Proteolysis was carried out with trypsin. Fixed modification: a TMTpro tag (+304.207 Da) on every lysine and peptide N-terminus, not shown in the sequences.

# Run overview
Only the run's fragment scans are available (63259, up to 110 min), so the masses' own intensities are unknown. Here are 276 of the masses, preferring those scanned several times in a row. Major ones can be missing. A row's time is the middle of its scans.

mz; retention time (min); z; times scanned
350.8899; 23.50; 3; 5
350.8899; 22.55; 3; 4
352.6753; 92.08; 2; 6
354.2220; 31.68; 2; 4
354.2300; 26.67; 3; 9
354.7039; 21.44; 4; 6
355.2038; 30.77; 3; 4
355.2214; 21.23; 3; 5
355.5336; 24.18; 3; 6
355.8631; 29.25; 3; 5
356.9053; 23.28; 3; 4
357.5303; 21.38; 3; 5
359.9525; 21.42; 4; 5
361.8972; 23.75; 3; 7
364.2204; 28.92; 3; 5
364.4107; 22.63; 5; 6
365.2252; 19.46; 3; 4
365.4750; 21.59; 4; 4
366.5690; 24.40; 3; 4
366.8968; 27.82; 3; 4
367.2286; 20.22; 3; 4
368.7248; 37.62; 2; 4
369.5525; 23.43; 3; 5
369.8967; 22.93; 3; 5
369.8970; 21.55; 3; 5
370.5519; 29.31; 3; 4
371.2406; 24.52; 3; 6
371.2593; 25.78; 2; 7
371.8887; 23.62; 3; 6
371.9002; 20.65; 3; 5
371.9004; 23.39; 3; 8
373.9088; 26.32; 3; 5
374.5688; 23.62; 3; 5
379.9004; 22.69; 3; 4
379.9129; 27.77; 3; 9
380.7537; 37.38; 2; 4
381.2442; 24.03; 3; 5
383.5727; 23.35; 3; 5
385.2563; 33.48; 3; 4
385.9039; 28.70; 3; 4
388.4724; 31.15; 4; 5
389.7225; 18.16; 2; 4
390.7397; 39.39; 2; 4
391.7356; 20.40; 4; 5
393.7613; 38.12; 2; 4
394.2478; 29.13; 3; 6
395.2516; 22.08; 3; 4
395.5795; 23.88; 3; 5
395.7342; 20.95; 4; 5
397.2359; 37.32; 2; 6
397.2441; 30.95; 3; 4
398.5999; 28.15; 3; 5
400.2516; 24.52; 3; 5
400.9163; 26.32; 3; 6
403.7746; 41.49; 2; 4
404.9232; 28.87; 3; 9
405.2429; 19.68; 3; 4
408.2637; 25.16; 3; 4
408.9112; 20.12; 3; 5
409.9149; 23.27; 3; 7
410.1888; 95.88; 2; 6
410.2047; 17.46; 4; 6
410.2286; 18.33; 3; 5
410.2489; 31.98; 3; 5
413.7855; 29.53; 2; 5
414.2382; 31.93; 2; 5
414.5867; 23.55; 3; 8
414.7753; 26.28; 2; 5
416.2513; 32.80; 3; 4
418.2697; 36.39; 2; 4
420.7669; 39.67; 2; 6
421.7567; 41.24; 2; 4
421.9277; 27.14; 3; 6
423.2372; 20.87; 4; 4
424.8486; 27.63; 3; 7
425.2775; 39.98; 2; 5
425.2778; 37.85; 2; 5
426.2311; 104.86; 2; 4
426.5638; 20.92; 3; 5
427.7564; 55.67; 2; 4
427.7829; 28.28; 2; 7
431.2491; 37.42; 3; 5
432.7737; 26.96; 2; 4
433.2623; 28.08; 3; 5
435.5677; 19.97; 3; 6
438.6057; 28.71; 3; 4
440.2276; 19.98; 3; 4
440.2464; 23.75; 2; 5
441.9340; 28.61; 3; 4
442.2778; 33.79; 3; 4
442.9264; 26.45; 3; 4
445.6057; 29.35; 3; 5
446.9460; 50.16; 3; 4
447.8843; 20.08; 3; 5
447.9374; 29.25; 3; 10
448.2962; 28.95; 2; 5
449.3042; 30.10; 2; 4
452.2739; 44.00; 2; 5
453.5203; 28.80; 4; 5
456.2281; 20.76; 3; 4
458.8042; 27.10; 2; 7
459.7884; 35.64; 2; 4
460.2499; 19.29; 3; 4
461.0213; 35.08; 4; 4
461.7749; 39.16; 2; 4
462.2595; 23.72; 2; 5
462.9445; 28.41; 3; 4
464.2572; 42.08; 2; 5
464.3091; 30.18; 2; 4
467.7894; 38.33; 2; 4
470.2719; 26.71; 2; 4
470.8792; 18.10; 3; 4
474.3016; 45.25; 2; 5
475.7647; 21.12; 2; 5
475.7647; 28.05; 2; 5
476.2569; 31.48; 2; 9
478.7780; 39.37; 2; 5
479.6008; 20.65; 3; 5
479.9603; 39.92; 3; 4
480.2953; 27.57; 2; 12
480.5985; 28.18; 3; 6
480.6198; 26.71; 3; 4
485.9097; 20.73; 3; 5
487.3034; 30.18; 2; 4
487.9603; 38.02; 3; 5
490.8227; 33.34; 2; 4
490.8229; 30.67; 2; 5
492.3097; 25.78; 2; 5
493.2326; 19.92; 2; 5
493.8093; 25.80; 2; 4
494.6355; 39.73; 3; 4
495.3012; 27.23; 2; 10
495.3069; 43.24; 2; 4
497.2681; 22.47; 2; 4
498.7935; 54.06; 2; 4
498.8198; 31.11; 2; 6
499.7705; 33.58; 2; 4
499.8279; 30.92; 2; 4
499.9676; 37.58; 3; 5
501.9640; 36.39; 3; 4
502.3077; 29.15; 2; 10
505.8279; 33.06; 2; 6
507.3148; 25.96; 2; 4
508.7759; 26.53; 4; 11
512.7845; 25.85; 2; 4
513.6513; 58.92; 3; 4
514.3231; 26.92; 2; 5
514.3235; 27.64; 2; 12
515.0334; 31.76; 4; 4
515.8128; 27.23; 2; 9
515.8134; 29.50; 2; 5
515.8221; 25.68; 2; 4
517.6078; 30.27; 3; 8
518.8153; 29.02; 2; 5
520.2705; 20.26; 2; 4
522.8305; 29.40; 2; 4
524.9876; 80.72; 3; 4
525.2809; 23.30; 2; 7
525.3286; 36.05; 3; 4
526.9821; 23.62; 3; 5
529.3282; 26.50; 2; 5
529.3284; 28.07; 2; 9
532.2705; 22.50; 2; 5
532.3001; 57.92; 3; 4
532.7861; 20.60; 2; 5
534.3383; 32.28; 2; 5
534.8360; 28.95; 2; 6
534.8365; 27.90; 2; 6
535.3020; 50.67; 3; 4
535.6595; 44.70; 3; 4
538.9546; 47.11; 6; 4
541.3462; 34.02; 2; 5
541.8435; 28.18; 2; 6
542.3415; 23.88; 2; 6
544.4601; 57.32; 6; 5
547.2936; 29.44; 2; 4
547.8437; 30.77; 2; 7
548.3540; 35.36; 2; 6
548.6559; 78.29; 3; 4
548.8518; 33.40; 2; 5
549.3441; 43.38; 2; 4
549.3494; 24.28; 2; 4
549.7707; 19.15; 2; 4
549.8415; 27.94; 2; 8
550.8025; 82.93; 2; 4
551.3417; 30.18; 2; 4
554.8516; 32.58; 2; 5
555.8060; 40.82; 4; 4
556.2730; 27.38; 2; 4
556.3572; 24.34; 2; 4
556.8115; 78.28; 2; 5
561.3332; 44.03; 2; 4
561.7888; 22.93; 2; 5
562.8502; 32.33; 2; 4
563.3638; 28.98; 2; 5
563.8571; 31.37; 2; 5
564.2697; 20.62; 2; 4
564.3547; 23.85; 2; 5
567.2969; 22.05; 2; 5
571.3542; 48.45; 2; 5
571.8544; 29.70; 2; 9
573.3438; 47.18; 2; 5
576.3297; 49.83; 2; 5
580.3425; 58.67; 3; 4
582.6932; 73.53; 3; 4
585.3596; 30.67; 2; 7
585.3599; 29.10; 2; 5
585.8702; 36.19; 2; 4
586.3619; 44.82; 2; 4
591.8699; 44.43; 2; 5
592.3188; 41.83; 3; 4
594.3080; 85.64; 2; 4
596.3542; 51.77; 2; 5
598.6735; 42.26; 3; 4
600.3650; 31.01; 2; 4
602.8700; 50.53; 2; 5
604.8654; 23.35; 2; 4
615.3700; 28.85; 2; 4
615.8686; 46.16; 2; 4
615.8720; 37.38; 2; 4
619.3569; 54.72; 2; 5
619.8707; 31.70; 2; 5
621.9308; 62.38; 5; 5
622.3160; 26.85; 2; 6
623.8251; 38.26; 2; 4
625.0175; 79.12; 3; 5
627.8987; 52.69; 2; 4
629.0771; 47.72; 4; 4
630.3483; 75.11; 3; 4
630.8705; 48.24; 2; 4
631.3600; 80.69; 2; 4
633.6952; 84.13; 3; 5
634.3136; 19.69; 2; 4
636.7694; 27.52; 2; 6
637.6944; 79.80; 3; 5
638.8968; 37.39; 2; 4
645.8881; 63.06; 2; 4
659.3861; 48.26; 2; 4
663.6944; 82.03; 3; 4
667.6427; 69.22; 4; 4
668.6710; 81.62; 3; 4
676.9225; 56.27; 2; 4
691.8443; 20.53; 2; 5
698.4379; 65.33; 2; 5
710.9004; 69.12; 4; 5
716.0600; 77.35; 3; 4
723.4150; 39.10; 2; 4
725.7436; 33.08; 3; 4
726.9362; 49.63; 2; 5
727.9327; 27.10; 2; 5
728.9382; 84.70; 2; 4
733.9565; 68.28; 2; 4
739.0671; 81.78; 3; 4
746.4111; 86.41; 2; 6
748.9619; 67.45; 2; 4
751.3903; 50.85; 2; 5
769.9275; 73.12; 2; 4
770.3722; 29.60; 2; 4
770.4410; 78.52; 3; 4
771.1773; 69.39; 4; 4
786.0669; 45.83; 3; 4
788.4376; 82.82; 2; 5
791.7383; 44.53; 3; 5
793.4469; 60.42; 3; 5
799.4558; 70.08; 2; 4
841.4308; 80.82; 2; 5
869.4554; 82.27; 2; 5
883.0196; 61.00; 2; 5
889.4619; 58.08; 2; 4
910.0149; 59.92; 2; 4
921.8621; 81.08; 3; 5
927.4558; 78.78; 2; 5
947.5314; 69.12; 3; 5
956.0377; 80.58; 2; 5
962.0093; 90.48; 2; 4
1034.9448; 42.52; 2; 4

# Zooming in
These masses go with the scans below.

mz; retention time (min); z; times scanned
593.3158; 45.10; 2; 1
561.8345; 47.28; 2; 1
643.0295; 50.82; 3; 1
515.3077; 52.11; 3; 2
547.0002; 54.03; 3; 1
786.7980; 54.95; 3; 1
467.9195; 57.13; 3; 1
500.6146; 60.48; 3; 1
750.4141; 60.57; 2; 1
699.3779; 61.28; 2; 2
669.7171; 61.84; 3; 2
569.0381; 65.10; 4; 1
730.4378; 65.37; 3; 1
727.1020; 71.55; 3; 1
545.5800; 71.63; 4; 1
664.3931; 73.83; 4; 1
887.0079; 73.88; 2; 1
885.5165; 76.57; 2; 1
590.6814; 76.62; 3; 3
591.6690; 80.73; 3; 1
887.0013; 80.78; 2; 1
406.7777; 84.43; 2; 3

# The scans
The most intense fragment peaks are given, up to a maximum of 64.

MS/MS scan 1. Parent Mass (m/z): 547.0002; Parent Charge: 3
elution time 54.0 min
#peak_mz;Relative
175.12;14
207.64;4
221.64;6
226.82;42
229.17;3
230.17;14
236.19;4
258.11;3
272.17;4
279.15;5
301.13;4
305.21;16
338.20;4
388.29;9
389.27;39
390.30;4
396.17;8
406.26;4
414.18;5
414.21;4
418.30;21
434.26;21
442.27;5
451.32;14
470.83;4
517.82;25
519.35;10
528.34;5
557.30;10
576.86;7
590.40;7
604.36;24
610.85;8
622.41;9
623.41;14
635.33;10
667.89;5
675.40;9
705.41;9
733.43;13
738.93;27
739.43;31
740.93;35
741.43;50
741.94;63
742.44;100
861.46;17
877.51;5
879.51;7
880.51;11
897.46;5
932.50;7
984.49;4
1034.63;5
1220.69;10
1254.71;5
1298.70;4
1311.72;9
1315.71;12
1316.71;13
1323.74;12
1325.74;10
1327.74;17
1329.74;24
Likeliest peptide: LADAADAVKR selected as M+1 (prob. 0.98)
Annotated peaks: y1 = 175.12 | int. ADA = 258.11 | cleaved tag = 305.21 | y4++ = 389.27 | a1 = 390.30 | b1 = 418.30 | y7++ = 517.82 | y2-NH3 = 590.40 | b3 = 604.36 | y9++ = 610.85 | b4 = 675.40 | b6 = 861.46 | b7 = 932.50 | y7 = 1034.63 | y9 = 1220.69

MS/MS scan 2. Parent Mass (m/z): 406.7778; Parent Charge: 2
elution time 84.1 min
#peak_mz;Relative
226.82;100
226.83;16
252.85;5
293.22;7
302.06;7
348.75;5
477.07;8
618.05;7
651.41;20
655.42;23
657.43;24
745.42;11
Likeliest peptide: unknown

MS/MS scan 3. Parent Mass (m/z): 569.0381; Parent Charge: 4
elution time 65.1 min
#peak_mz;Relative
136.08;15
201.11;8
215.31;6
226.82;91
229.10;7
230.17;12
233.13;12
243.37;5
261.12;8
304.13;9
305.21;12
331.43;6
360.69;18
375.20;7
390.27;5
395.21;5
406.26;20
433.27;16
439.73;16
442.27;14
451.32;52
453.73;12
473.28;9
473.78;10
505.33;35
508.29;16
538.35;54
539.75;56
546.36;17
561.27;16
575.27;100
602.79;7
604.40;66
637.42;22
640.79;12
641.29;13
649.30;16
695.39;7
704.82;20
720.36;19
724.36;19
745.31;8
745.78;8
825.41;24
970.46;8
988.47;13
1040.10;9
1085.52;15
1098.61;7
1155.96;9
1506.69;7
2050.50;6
Likeliest peptide: HYDWN(deam)GAMQPMVSK (prob. 0.95)
Annotated peaks: imm. Y = 136.08 | int. PM-CO = 201.11 | int. PM = 229.10 | cleaved tag = 305.21 | b3++ = 360.69 | b1 = 442.27 | y1 = 451.32 | b4++ = 453.73 | y2 = 538.35 | b6++ = 539.75 | b7++ = 575.27 | y3 = 637.42 | b8++ = 640.79 | b8++ iso1 = 641.29 | b9++ = 704.82 | b3 = 720.36

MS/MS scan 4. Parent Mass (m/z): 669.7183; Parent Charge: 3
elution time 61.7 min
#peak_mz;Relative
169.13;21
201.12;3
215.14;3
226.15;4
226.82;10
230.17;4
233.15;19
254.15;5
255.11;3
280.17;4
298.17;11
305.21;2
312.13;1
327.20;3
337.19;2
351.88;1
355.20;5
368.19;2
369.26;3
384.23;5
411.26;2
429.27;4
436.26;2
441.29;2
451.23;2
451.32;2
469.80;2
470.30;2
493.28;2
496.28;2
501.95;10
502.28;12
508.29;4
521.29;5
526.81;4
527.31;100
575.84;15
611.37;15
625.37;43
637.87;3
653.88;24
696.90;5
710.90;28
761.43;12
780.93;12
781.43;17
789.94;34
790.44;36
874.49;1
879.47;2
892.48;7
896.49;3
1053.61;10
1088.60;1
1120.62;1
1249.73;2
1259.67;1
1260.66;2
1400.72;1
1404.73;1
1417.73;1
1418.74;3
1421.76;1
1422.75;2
Likeliest peptide: KGSGDPVGNTGPVTI (prob. 0.99)
Annotated peaks: int. VT = 201.12 | y2-H2O = 215.14 | y2 = 233.15 | int. PVG = 254.15 | int. PVT-H2O = 280.17 | int. PVT = 298.17 | cleaved tag = 305.21 | int. TGPV = 355.20 | int. PVGN = 368.19 | b1++ = 369.26 | y4-H2O = 411.26 | y4 = 429.27 | b3++ = 441.29 | b4++ = 469.80 | b4++ iso1 = 470.30 | b5++ = 527.31 | b6++ = 575.84 | b7++ = 625.37 | b8++ = 653.88 | b9++ = 710.90 | b10++ = 761.43 | b11-H2O++ = 780.93 | b11-NH3++ = 781.43 | b11++ = 789.94 | b11++ iso1 = 790.44 | b5 = 1053.61 | b7 = 1249.73

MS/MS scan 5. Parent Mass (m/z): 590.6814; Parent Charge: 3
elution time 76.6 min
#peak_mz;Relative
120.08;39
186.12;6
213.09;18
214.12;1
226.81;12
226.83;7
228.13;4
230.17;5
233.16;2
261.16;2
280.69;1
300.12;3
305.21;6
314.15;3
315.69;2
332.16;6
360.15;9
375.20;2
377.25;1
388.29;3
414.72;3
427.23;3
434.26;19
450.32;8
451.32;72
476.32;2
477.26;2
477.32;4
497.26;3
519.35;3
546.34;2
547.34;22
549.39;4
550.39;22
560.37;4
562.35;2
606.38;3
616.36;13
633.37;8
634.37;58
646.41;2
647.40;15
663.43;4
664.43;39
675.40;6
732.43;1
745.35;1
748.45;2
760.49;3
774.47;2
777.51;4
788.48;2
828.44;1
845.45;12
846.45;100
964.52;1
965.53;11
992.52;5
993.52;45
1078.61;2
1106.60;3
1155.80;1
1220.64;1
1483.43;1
Likeliest peptide: EISPDFINVK (prob. 0.99)
Annotated peaks: imm. F = 120.08 | int. NV-CO = 186.12 | int. PD = 213.09 | int. NV = 214.12 | int. IN = 228.13 | int. FI-CO = 233.16 | int. FI = 261.16 | int. SPD = 300.12 | cleaved tag = 305.21 | int. PDF = 360.15 | int. FIN = 375.20 | b1 = 434.26 | y1 = 451.32 | a2 = 519.35 | b2 = 547.34 | y2 = 550.39 | a3 = 606.38 | b3-H2O = 616.36 | b3 = 634.37 | y3-NH3 = 647.40 | y3 = 664.43 | y4-NH3 = 760.49 | y4 = 777.51 | b5-H2O = 828.44 | b5 = 846.45 | a6 = 965.53 | b6 = 993.52 | a7 = 1078.61 | b7 = 1106.60 | b8 = 1220.64

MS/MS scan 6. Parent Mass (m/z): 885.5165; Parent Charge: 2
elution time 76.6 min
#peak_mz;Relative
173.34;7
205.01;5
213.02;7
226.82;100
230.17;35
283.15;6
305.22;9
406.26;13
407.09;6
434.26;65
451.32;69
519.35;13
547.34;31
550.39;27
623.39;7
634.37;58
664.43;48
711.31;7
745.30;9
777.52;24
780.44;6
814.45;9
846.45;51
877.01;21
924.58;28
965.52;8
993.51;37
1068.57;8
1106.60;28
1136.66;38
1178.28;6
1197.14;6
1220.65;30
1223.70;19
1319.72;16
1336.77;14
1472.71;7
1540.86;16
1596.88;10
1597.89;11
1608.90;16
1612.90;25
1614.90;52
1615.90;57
Same neutral mass as scan 5, at another charge and at about the same time. Recurring here: that scan's b5, b6, b7, b8, y1, y2, y3 and y4.
Likeliest peptide: EISPDFINVK (prob. 0.99)
Annotated peaks: cleaved tag = 305.22 | a1 = 406.26 | b1 = 434.26 | y1 = 451.32 | a2 = 519.35 | b2 = 547.34 | y2 = 550.39 | b3 = 634.37 | y3 = 664.43 | y4 = 777.52 | b5 = 846.45 | prec-NH3++ = 877.01 | y5 = 924.58 | a6 = 965.52 | b6 = 993.51 | b7 = 1106.60 | y7 = 1136.66 | b8 = 1220.65 | y8 = 1223.70 | b9 = 1319.72 | y9 = 1336.77

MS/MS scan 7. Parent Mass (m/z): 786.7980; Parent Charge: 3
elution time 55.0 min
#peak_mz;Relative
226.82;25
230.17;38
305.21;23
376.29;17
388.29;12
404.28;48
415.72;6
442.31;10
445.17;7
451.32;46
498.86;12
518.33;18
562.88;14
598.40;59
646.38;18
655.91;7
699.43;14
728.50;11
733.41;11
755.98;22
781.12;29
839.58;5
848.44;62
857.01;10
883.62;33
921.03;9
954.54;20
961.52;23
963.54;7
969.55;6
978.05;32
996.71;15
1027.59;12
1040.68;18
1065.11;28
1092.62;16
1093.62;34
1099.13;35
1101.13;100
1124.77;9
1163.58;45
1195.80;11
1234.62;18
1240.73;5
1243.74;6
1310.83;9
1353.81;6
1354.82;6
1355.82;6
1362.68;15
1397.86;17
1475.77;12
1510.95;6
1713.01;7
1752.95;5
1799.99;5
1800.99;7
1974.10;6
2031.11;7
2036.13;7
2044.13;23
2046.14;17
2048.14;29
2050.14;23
Likeliest peptide: VNQSDISDAQIKK (prob. 0.99)
Annotated peaks: cleaved tag = 305.21 | a1 = 376.29 | b1 = 404.28 | y2++ = 442.31 | int. NQSD = 445.17 | y1 = 451.32 | y3++ = 498.86 | b2 = 518.33 | y4++ = 562.88 | y5++ = 598.40 | b3 = 646.38 | y6++ = 655.91 | y7++ = 699.43 | b4 = 733.41 | y8++ = 755.98 | prec-NH3+++ = 781.12 | b5 = 848.44 | y10++ = 857.01 | y2 = 883.62 | y11++ = 921.03 | b12++ = 954.54 | b6 = 961.52 | y12-NH3++ = 969.55 | y12++ = 978.05 | y3 = 996.71 | y4 = 1124.77 | b8 = 1163.58 | y5 = 1195.80 | b9 = 1234.62 | y6 = 1310.83 | b10 = 1362.68 | y7 = 1397.86 | b11 = 1475.77 | y8 = 1510.95 | y10 = 1713.01

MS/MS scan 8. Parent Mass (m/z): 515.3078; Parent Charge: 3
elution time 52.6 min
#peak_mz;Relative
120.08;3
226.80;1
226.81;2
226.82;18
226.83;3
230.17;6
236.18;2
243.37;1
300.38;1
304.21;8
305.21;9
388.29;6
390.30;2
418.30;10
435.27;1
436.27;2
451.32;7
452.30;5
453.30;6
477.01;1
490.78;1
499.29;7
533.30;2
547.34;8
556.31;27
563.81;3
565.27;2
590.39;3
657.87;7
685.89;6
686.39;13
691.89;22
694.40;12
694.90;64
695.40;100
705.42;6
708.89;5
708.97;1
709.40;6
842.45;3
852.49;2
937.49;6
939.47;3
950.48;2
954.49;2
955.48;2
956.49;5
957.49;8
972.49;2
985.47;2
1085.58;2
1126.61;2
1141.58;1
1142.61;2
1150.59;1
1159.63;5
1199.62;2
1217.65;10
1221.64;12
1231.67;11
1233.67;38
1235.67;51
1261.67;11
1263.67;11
Likeliest peptide: IEQFDRK (prob. 0.90)
Annotated peaks: imm. F = 120.08 | y2++ = 304.21 | cleaved tag = 305.21 | a1 = 390.30 | b1 = 418.30 | y4++ = 435.27 | y1 = 451.32 | y5-NH3++ = 490.78 | y5++ = 499.29 | b2 = 547.34 | y6++ = 563.81 | y2-NH3 = 590.39 | y3-NH3 = 705.42 | y4-NH3 = 852.49 | b5 = 937.49 | y6 = 1126.61

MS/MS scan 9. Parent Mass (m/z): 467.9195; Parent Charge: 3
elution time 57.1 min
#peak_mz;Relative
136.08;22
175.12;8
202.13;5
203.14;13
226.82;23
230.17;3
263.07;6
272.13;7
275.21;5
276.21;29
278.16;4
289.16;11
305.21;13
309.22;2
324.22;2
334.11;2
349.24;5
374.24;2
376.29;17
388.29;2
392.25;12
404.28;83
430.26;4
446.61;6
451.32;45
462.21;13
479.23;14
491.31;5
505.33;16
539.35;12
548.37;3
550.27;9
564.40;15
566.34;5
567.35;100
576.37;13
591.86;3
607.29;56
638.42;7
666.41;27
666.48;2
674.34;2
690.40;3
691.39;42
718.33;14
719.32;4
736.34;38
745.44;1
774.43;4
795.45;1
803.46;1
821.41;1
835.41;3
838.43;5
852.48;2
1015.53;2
Likeliest peptide: VYVEGAW(kyn)NR (prob. 0.90)
Annotated peaks: imm. Y = 136.08 | y1 = 175.12 | y2-NH3 = 272.13 | y2 = 289.16 | cleaved tag = 305.21 | a1 = 376.29 | b1 = 404.28 | y3-NH3 = 462.21 | y3 = 479.23 | a2 = 539.35 | y4 = 550.27 | b2 = 567.35 | y5 = 607.29 | a3 = 638.42 | b3 = 666.41 | y6-H2O = 718.33 | y6 = 736.34 | b4 = 795.45 | y7 = 835.41 | b5 = 852.48

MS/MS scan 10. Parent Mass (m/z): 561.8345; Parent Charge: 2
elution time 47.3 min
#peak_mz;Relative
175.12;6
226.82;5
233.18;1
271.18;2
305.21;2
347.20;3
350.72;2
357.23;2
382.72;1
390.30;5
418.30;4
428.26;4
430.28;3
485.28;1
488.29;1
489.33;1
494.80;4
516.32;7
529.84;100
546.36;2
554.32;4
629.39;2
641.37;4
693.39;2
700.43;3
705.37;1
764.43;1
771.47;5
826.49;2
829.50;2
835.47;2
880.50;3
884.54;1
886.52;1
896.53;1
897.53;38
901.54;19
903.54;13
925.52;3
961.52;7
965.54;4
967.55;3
Likeliest peptide: IAGM(ox)AALR (prob. 0.90)
Annotated peaks: y1 = 175.12 | y2-NH3 = 271.18 | cleaved tag = 305.21 | a1 = 390.30 | b1 = 418.30 | y4 = 430.28 | b2 = 489.33 | prec-CH4SO++ = 529.84 | b3 = 546.36 | b4-CH4SO = 629.39 | y7-CH4SO = 641.37 | b4 = 693.39 | b5-CH4SO = 700.43 | y7 = 705.37 | b5 = 764.43 | b6-CH4SO = 771.47 | b6 = 835.47

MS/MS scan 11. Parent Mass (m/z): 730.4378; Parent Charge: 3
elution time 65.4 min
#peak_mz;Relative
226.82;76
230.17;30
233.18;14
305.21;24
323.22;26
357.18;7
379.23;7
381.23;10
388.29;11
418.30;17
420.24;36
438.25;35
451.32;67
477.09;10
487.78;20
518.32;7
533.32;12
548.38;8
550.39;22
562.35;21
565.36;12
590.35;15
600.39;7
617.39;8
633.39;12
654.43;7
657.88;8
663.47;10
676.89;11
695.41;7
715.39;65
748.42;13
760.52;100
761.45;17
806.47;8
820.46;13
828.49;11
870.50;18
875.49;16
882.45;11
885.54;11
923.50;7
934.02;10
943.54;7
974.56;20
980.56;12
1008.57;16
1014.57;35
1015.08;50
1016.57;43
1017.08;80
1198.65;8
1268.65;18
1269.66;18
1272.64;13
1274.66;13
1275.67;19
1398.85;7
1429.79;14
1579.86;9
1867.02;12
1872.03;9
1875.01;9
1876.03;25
Likeliest peptide: DIGYEKDPLVK (prob. 0.99)
Annotated peaks: cleaved tag = 305.21 | b1 = 420.24 | y1 = 451.32 | b2 = 533.32 | y2 = 550.39 | a3 = 562.35 | b3 = 590.35 | y6++ = 654.43 | b6++ = 657.88 | y3 = 663.47 | b7++ = 715.39 | y4 = 760.52 | b9++ = 820.46 | b5 = 882.45 | y10++ = 885.54 | b7 = 1429.79

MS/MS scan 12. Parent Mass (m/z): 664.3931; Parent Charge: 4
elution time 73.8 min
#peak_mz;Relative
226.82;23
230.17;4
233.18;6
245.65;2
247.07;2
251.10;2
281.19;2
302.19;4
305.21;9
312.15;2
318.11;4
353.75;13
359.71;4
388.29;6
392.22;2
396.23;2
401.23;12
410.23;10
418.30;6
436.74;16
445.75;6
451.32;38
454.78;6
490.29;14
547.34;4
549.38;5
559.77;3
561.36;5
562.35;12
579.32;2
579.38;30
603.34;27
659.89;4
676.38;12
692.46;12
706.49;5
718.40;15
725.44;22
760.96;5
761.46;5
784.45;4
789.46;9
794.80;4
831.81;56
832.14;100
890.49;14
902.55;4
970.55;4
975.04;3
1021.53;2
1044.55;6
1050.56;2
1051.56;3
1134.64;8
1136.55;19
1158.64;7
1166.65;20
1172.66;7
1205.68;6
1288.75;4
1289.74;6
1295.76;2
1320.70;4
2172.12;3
Likeliest peptide: LEEILKDAPESDKVR (prob. 0.99)
Annotated peaks: cleaved tag = 305.21 | y3++ = 353.75 | b1 = 418.30 | y5++ = 454.78 | b2 = 547.34 | y8++ = 603.34 | prec-H2O++++ = 659.89 | b3 = 676.38 | y3 = 706.49 | b7++ = 725.44 | b8++ = 760.96 | b8++ iso1 = 761.46 | b4 = 789.46 | b5 = 902.55 | b12++ = 975.04 | y7 = 1134.64 | y8 = 1205.68 | y9 = 1320.70
Apparently also in the isolation window: GQIDTAMDYLQK, charge 3, m/z 664.36; its peaks: y1 = 451.32 | b2 = 490.29 | y2 = 579.38 | y3 = 692.46 | b4 = 718.40 | b6 = 890.49 | y5 = 970.55 | b7 = 1021.53 | b8 = 1136.55

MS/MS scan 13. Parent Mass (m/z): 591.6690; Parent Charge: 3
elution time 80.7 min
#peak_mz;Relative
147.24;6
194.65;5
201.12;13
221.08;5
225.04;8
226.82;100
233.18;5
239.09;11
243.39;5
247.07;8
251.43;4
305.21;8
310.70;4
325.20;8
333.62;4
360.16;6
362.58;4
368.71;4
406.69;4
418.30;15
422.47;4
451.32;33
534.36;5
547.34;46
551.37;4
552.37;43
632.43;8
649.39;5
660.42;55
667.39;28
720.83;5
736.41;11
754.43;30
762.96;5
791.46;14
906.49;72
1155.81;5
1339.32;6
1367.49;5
Likeliest peptide: LELMDISDTK (prob. 0.99)
Annotated peaks: int. IS = 201.12 | int. MD = 247.07 | cleaved tag = 305.21 | y3-H2O++ = 325.20 | int. LMD = 360.16 | y4-H2O++ = 368.71 | b1 = 418.30 | y1 = 451.32 | y2-H2O = 534.36 | b2 = 547.34 | y2 = 552.37 | a3 = 632.43 | y3-H2O = 649.39 | b3 = 660.42 | y3 = 667.39 | y4-H2O = 736.41 | y4 = 754.43 | b4 = 791.46 | b5 = 906.49

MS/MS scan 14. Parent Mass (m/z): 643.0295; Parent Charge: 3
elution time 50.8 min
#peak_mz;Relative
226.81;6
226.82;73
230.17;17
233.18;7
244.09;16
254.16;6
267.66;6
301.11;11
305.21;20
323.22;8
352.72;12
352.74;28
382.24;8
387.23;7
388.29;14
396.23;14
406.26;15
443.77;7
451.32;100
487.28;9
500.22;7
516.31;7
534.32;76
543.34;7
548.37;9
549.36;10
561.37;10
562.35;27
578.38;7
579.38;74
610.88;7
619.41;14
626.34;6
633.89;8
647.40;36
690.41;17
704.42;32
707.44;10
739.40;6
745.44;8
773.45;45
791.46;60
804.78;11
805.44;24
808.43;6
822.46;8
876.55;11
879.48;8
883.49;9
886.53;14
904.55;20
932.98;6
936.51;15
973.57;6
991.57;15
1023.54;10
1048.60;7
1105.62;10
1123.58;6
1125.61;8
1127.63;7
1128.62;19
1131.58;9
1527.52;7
Likeliest peptide: TQIGSLSGGN(deam)QQK (prob. 0.90) / TQIGSLSGGNQ(deam)QK (prob. 0.05)
The peaks do not settle the modification site.
Annotated peaks (first sequence): int. N(deam)Q = 244.09 | int. GN(deam)Q = 301.11 | cleaved tag = 305.21 | b1 = 406.26 | y1 = 451.32 | b2-H2O = 516.31 | b2 = 534.32 | y2-H2O = 561.37 | y2-NH3 = 562.35 | y2 = 579.38 | a3 = 619.41 | b3 = 647.40 | y3-NH3 = 690.41 | b4 = 704.42 | y3 = 707.44 | b5-H2O = 773.45 | b5 = 791.46 | y4-NH3 = 805.44 | y4 = 822.46 | a6 = 876.55 | y5 = 879.48 | b6-H2O = 886.53 | b6 = 904.55 | y6 = 936.51 | b7-H2O = 973.57 | b7 = 991.57 | y7 = 1023.54 | b8 = 1048.60 | b9 = 1105.62

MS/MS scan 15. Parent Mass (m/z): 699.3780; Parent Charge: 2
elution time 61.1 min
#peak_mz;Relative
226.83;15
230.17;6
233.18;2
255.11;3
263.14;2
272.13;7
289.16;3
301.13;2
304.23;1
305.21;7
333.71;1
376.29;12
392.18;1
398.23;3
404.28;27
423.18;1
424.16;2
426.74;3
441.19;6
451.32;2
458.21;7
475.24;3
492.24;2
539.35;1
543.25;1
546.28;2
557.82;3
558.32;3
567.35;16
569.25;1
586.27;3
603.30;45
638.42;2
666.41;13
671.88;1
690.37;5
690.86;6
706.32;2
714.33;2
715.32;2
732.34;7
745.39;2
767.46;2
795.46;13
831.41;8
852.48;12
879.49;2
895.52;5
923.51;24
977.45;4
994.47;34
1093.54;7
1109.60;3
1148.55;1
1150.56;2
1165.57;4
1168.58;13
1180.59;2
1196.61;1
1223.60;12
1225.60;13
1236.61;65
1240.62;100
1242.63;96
Compared with scan 9, this peptide measures about 4.00 Da lighter. The peaks in common include scan 9's b1, b2, b3, b4, b5 and y2. Shifted by that mass: scan 9's y3 to 475.24, y4 to 546.28, y5 to 603.30, y6 to 732.34, y7 to 831.41.
Likeliest peptide: VYVEGAWNR (prob. 0.99)
Annotated peaks: y2-NH3 = 272.13 | y2 = 289.16 | cleaved tag = 305.21 | a1 = 376.29 | int. YVE = 392.18 | b1 = 404.28 | y3-NH3 = 458.21 | y3 = 475.24 | a2 = 539.35 | y4 = 546.28 | b2 = 567.35 | y5-NH3 = 586.27 | y5 = 603.30 | a3 = 638.42 | b3 = 666.41 | prec-H2O++ = 690.37 | prec-NH3++ = 690.86 | y6-H2O = 714.33 | y6-NH3 = 715.32 | y6 = 732.34 | a4 = 767.46 | b4 = 795.46 | y7 = 831.41 | b5 = 852.48 | a6 = 895.52 | b6 = 923.51 | y8-NH3 = 977.45 | y8 = 994.47 | b7 = 1109.60

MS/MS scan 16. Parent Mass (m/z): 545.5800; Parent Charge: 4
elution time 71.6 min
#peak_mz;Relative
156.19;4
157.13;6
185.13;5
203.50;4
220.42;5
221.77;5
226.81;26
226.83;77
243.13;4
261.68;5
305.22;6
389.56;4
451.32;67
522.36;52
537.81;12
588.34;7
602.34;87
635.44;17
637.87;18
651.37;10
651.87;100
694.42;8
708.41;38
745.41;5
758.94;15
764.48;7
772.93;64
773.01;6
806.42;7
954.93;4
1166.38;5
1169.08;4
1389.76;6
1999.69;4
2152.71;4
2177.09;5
Likeliest peptide: AIISGRGDEVIELAK (prob. 0.99)
Annotated peaks: int. LA-CO = 157.13 | int. LA = 185.13 | int. IE = 243.13 | y2++ = 261.68 | cleaved tag = 305.22 | y1 = 451.32 | y2 = 522.36 | b8++ = 537.81 | b9++ = 602.34 | y3 = 635.44 | b10++ = 651.87 | b11++ = 708.41 | y4 = 764.48 | b12++ = 772.93

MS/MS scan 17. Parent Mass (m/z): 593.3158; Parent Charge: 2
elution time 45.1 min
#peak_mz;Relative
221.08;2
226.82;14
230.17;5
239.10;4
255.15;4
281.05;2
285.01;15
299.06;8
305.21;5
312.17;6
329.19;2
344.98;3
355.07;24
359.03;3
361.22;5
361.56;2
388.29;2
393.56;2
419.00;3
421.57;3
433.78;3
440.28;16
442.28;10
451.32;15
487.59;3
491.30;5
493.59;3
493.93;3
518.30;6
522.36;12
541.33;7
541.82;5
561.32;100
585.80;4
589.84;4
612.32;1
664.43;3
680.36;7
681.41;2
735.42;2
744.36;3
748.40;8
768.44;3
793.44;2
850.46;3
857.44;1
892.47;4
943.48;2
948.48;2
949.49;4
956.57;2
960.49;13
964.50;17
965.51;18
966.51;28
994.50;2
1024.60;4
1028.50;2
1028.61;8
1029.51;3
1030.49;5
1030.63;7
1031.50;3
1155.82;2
Likeliest peptide: YM(ox)ELGPR (prob. 0.85)
Annotated peaks: y2-NH3 = 255.15 | cleaved tag = 305.21 | y3-NH3 = 312.17 | y3 = 329.19 | a1 = 440.28 | y4 = 442.28 | prec-CH4SO++ = 561.32 | b3-CH4SO = 680.36 | b3 = 744.36 | b4-CH4SO = 793.44 | b5-CH4SO = 850.46 | b4 = 857.44

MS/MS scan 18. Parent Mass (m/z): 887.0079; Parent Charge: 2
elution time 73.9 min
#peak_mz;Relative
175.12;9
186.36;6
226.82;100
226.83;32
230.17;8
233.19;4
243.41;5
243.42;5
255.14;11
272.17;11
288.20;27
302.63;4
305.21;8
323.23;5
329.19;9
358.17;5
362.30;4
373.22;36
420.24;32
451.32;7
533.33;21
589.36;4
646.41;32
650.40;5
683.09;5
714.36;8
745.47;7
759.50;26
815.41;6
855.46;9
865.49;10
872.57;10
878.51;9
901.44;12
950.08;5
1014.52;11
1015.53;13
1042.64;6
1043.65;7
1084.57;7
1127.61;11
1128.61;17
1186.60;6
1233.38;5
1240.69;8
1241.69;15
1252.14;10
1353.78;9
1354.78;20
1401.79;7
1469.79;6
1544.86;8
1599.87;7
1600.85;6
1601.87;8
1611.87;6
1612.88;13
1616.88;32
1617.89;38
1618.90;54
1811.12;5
Likeliest peptide: DILIISTPQDTPR (prob. 0.99)
Annotated peaks: y1 = 175.12 | y2-NH3 = 255.14 | y2 = 272.17 | cleaved tag = 305.21 | y3 = 373.22 | b1 = 420.24 | b2 = 533.33 | b3 = 646.41 | b4 = 759.50 | b5 = 872.57 | y8 = 901.44 | y9 = 1014.52 | y9 iso1 = 1015.53 | b7-H2O = 1042.64 | b7-H2O iso1 = 1043.65 | y10 = 1127.61 | y11 = 1240.69 | y12 = 1353.78

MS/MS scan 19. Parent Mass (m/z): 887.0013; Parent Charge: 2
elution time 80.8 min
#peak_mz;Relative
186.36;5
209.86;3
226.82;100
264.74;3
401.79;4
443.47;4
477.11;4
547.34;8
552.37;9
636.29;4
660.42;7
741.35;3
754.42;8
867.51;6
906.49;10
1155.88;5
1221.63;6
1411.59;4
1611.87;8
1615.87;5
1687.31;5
Same neutral mass as scan 13, in a different charge state and at about the same time. The peaks in common include that scan's b2, b3, b5, y2 and y4.
Likeliest peptide: LELMDISDTK (prob. 0.99)
Annotated peaks: b2 = 547.34 | y2 = 552.37 | b3 = 660.42 | y4 = 754.42 | y5 = 867.51 | b5 = 906.49 | b8 = 1221.63

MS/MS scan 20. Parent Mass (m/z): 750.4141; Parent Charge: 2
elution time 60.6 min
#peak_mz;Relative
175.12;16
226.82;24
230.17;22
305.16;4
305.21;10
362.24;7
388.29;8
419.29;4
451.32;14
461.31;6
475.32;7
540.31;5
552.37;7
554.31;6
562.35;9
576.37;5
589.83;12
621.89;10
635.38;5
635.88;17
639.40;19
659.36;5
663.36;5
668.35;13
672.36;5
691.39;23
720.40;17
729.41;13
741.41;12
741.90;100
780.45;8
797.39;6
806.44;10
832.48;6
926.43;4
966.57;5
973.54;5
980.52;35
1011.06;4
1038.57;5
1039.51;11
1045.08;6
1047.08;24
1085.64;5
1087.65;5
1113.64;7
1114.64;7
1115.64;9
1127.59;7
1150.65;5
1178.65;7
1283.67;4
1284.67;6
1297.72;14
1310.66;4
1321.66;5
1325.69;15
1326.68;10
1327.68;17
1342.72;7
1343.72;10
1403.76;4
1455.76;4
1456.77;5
Likeliest peptide: RLEEAGFAFR (prob. 0.99)
Annotated peaks: y1 = 175.12 | y2-NH3 = 305.16 | cleaved tag = 305.21 | b1 = 461.31 | b7++ = 554.31 | b8++ = 589.83 | b9++ = 663.36 | y6 = 668.35 | prec-H2O++ = 741.41 | prec-NH3++ = 741.90 | y7 = 797.39 | b4 = 832.48 | y8 = 926.43 | y9 = 1039.51 | a8 = 1150.65 | b8 = 1178.65
Apparently also in the isolation window: GLTDKFPEDSTK, charge 3, m/z 750.76; its peaks: y1 = 451.32 | b2 = 475.32 | y2 = 552.37 | b3 = 576.37 | y3 = 639.40 | b4 = 691.39 | y6 = 980.52 | y7 = 1127.59

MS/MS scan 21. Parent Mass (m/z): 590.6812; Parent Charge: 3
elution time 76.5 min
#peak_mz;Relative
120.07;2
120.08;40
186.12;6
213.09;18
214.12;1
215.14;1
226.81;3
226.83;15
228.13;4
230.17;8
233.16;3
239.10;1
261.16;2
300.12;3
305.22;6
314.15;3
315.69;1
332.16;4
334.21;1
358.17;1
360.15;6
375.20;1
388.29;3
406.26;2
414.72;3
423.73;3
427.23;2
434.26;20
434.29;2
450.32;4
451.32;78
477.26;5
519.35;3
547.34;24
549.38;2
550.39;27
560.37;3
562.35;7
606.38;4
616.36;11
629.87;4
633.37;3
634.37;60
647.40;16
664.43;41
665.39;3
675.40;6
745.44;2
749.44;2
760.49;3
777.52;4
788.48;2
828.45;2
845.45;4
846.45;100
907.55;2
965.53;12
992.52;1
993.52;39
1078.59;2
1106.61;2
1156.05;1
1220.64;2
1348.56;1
The same precursor as scan 5 and at about the same time. Shared peaks include that scan's b5, b6, b7, b8, y1, y2, y3 and y4.
Likeliest peptide: EISPDFINVK (prob. 0.99)
Annotated peaks: imm. F = 120.08 | int. NV-CO = 186.12 | int. PD = 213.09 | int. NV = 214.12 | int. IN = 228.13 | int. FI-CO = 233.16 | int. FI = 261.16 | int. SPD = 300.12 | cleaved tag = 305.22 | int. PDF = 360.15 | int. FIN = 375.20 | a1 = 406.26 | b1 = 434.26 | y1-NH3 = 434.29 | y1 = 451.32 | a2 = 519.35 | b2 = 547.34 | y2 = 550.39 | a3 = 606.38 | b3-H2O = 616.36 | b3 = 634.37 | y3-NH3 = 647.40 | y3 = 664.43 | y4-NH3 = 760.49 | y4 = 777.52 | b5-H2O = 828.45 | b5 = 846.45 | y5-NH3 = 907.55 | a6 = 965.53 | b6 = 993.52 | b7 = 1106.61 | b8 = 1220.64

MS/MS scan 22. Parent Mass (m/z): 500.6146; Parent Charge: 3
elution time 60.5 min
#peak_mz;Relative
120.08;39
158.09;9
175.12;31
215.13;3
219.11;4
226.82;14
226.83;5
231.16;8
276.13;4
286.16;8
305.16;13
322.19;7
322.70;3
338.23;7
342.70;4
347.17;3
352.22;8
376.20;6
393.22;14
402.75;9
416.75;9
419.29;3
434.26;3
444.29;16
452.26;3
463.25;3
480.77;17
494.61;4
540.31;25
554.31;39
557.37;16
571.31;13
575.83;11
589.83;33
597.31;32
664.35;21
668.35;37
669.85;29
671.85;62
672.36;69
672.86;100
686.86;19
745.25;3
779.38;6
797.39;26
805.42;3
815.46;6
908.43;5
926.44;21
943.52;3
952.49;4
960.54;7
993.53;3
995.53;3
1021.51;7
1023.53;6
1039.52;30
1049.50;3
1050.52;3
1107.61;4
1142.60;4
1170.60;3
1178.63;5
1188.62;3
Same neutral mass as scan 20, in a different charge state and at about the same time. Recurring here: that scan's b7++, b8++, y1, y6, y7, y8 and y9.
Likeliest peptide: RLEEAGFAFR (prob. 0.99)
Annotated peaks: imm. F = 120.08 | y1-NH3 = 158.09 | y1 = 175.12 | int. FA = 219.11 | b1++ = 231.16 | int. AGF = 276.13 | y2-NH3 = 305.16 | y2 = 322.19 | int. AGFA = 347.17 | b3++ = 352.22 | y3-NH3 = 376.20 | y3 = 393.22 | b4++ = 416.75 | b5++ = 452.26 | b6++ = 480.77 | prec-H2O+++ = 494.61 | b7++ = 554.31 | b2-NH3 = 557.37 | b8++ = 589.83 | y5 = 597.31 | y6 = 668.35 | y7-H2O = 779.38 | y7 = 797.39 | b4-NH3 = 815.46 | y8-H2O = 908.43 | y8 = 926.44 | b6-NH3 = 943.52 | b6 = 960.54 | y9-H2O = 1021.51 | y9 = 1039.52 | b7 = 1107.61

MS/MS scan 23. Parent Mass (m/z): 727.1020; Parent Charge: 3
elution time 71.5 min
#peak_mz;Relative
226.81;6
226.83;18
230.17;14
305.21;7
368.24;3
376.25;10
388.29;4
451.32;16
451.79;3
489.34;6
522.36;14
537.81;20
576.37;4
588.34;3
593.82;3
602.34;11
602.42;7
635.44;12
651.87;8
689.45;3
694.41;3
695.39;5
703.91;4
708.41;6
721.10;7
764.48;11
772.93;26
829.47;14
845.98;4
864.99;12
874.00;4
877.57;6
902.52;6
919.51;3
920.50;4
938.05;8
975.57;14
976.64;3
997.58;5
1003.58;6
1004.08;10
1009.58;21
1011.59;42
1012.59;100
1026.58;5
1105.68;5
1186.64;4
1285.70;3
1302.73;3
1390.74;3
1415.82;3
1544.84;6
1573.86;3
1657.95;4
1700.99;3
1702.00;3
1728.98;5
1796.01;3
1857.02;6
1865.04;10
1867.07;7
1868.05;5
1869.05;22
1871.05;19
Same neutral mass as scan 16, at another charge and at about the same time. Recurring here: that scan's b9++, b10++, b11++, b12++, y1, y2, y3 and y4.
Likeliest peptide: AIISGRGDEVIELAK (prob. 0.99)
Annotated peaks: cleaved tag = 305.21 | b1 = 376.25 | y1 = 451.32 | b6++ = 451.79 | b2 = 489.34 | y2 = 522.36 | b8++ = 537.81 | b9-NH3++ = 593.82 | b9++ = 602.34 | b3 = 602.42 | y3 = 635.44 | b10++ = 651.87 | b4 = 689.45 | b11++ = 708.41 | prec-H2O+++ = 721.10 | y4 = 764.48 | b12++ = 772.93 | b13++ = 829.47 | y13++ = 845.98 | b14++ = 864.99 | y5 = 877.57 | y14++ = 902.52 | y6 = 976.64 | y7 = 1105.68 | b9-NH3 = 1186.64 | b10-NH3 = 1285.70 | b10 = 1302.73 | b11 = 1415.82 | b12 = 1544.84 | b13 = 1657.95 | a14 = 1700.99 | a14 iso1 = 1702.00 | b14 = 1728.98

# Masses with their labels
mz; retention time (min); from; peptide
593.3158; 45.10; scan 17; YM(ox)ELGPR
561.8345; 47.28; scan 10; IAGM(ox)AALR
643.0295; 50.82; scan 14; TQIGSLSGGN(deam)QQK (site uncertain)
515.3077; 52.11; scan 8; IEQFDRK
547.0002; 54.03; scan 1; LADAADAVKR selected as M+1
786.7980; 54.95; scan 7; VNQSDISDAQIKK
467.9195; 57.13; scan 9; VYVEGAW(kyn)NR
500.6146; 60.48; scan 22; RLEEAGFAFR
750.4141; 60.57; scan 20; RLEEAGFAFR
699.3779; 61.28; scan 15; VYVEGAWNR
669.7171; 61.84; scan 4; KGSGDPVGNTGPVTI
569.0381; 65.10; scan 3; HYDWN(deam)GAMQPMVSK
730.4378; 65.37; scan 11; DIGYEKDPLVK
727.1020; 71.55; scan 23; AIISGRGDEVIELAK
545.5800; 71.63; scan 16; AIISGRGDEVIELAK
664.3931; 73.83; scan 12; LEEILKDAPESDKVR
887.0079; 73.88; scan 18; DILIISTPQDTPR
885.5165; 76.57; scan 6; EISPDFINVK
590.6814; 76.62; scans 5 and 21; EISPDFINVK
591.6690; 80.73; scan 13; LELMDISDTK
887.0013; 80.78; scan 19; LELMDISDTK
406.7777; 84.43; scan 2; unlabelled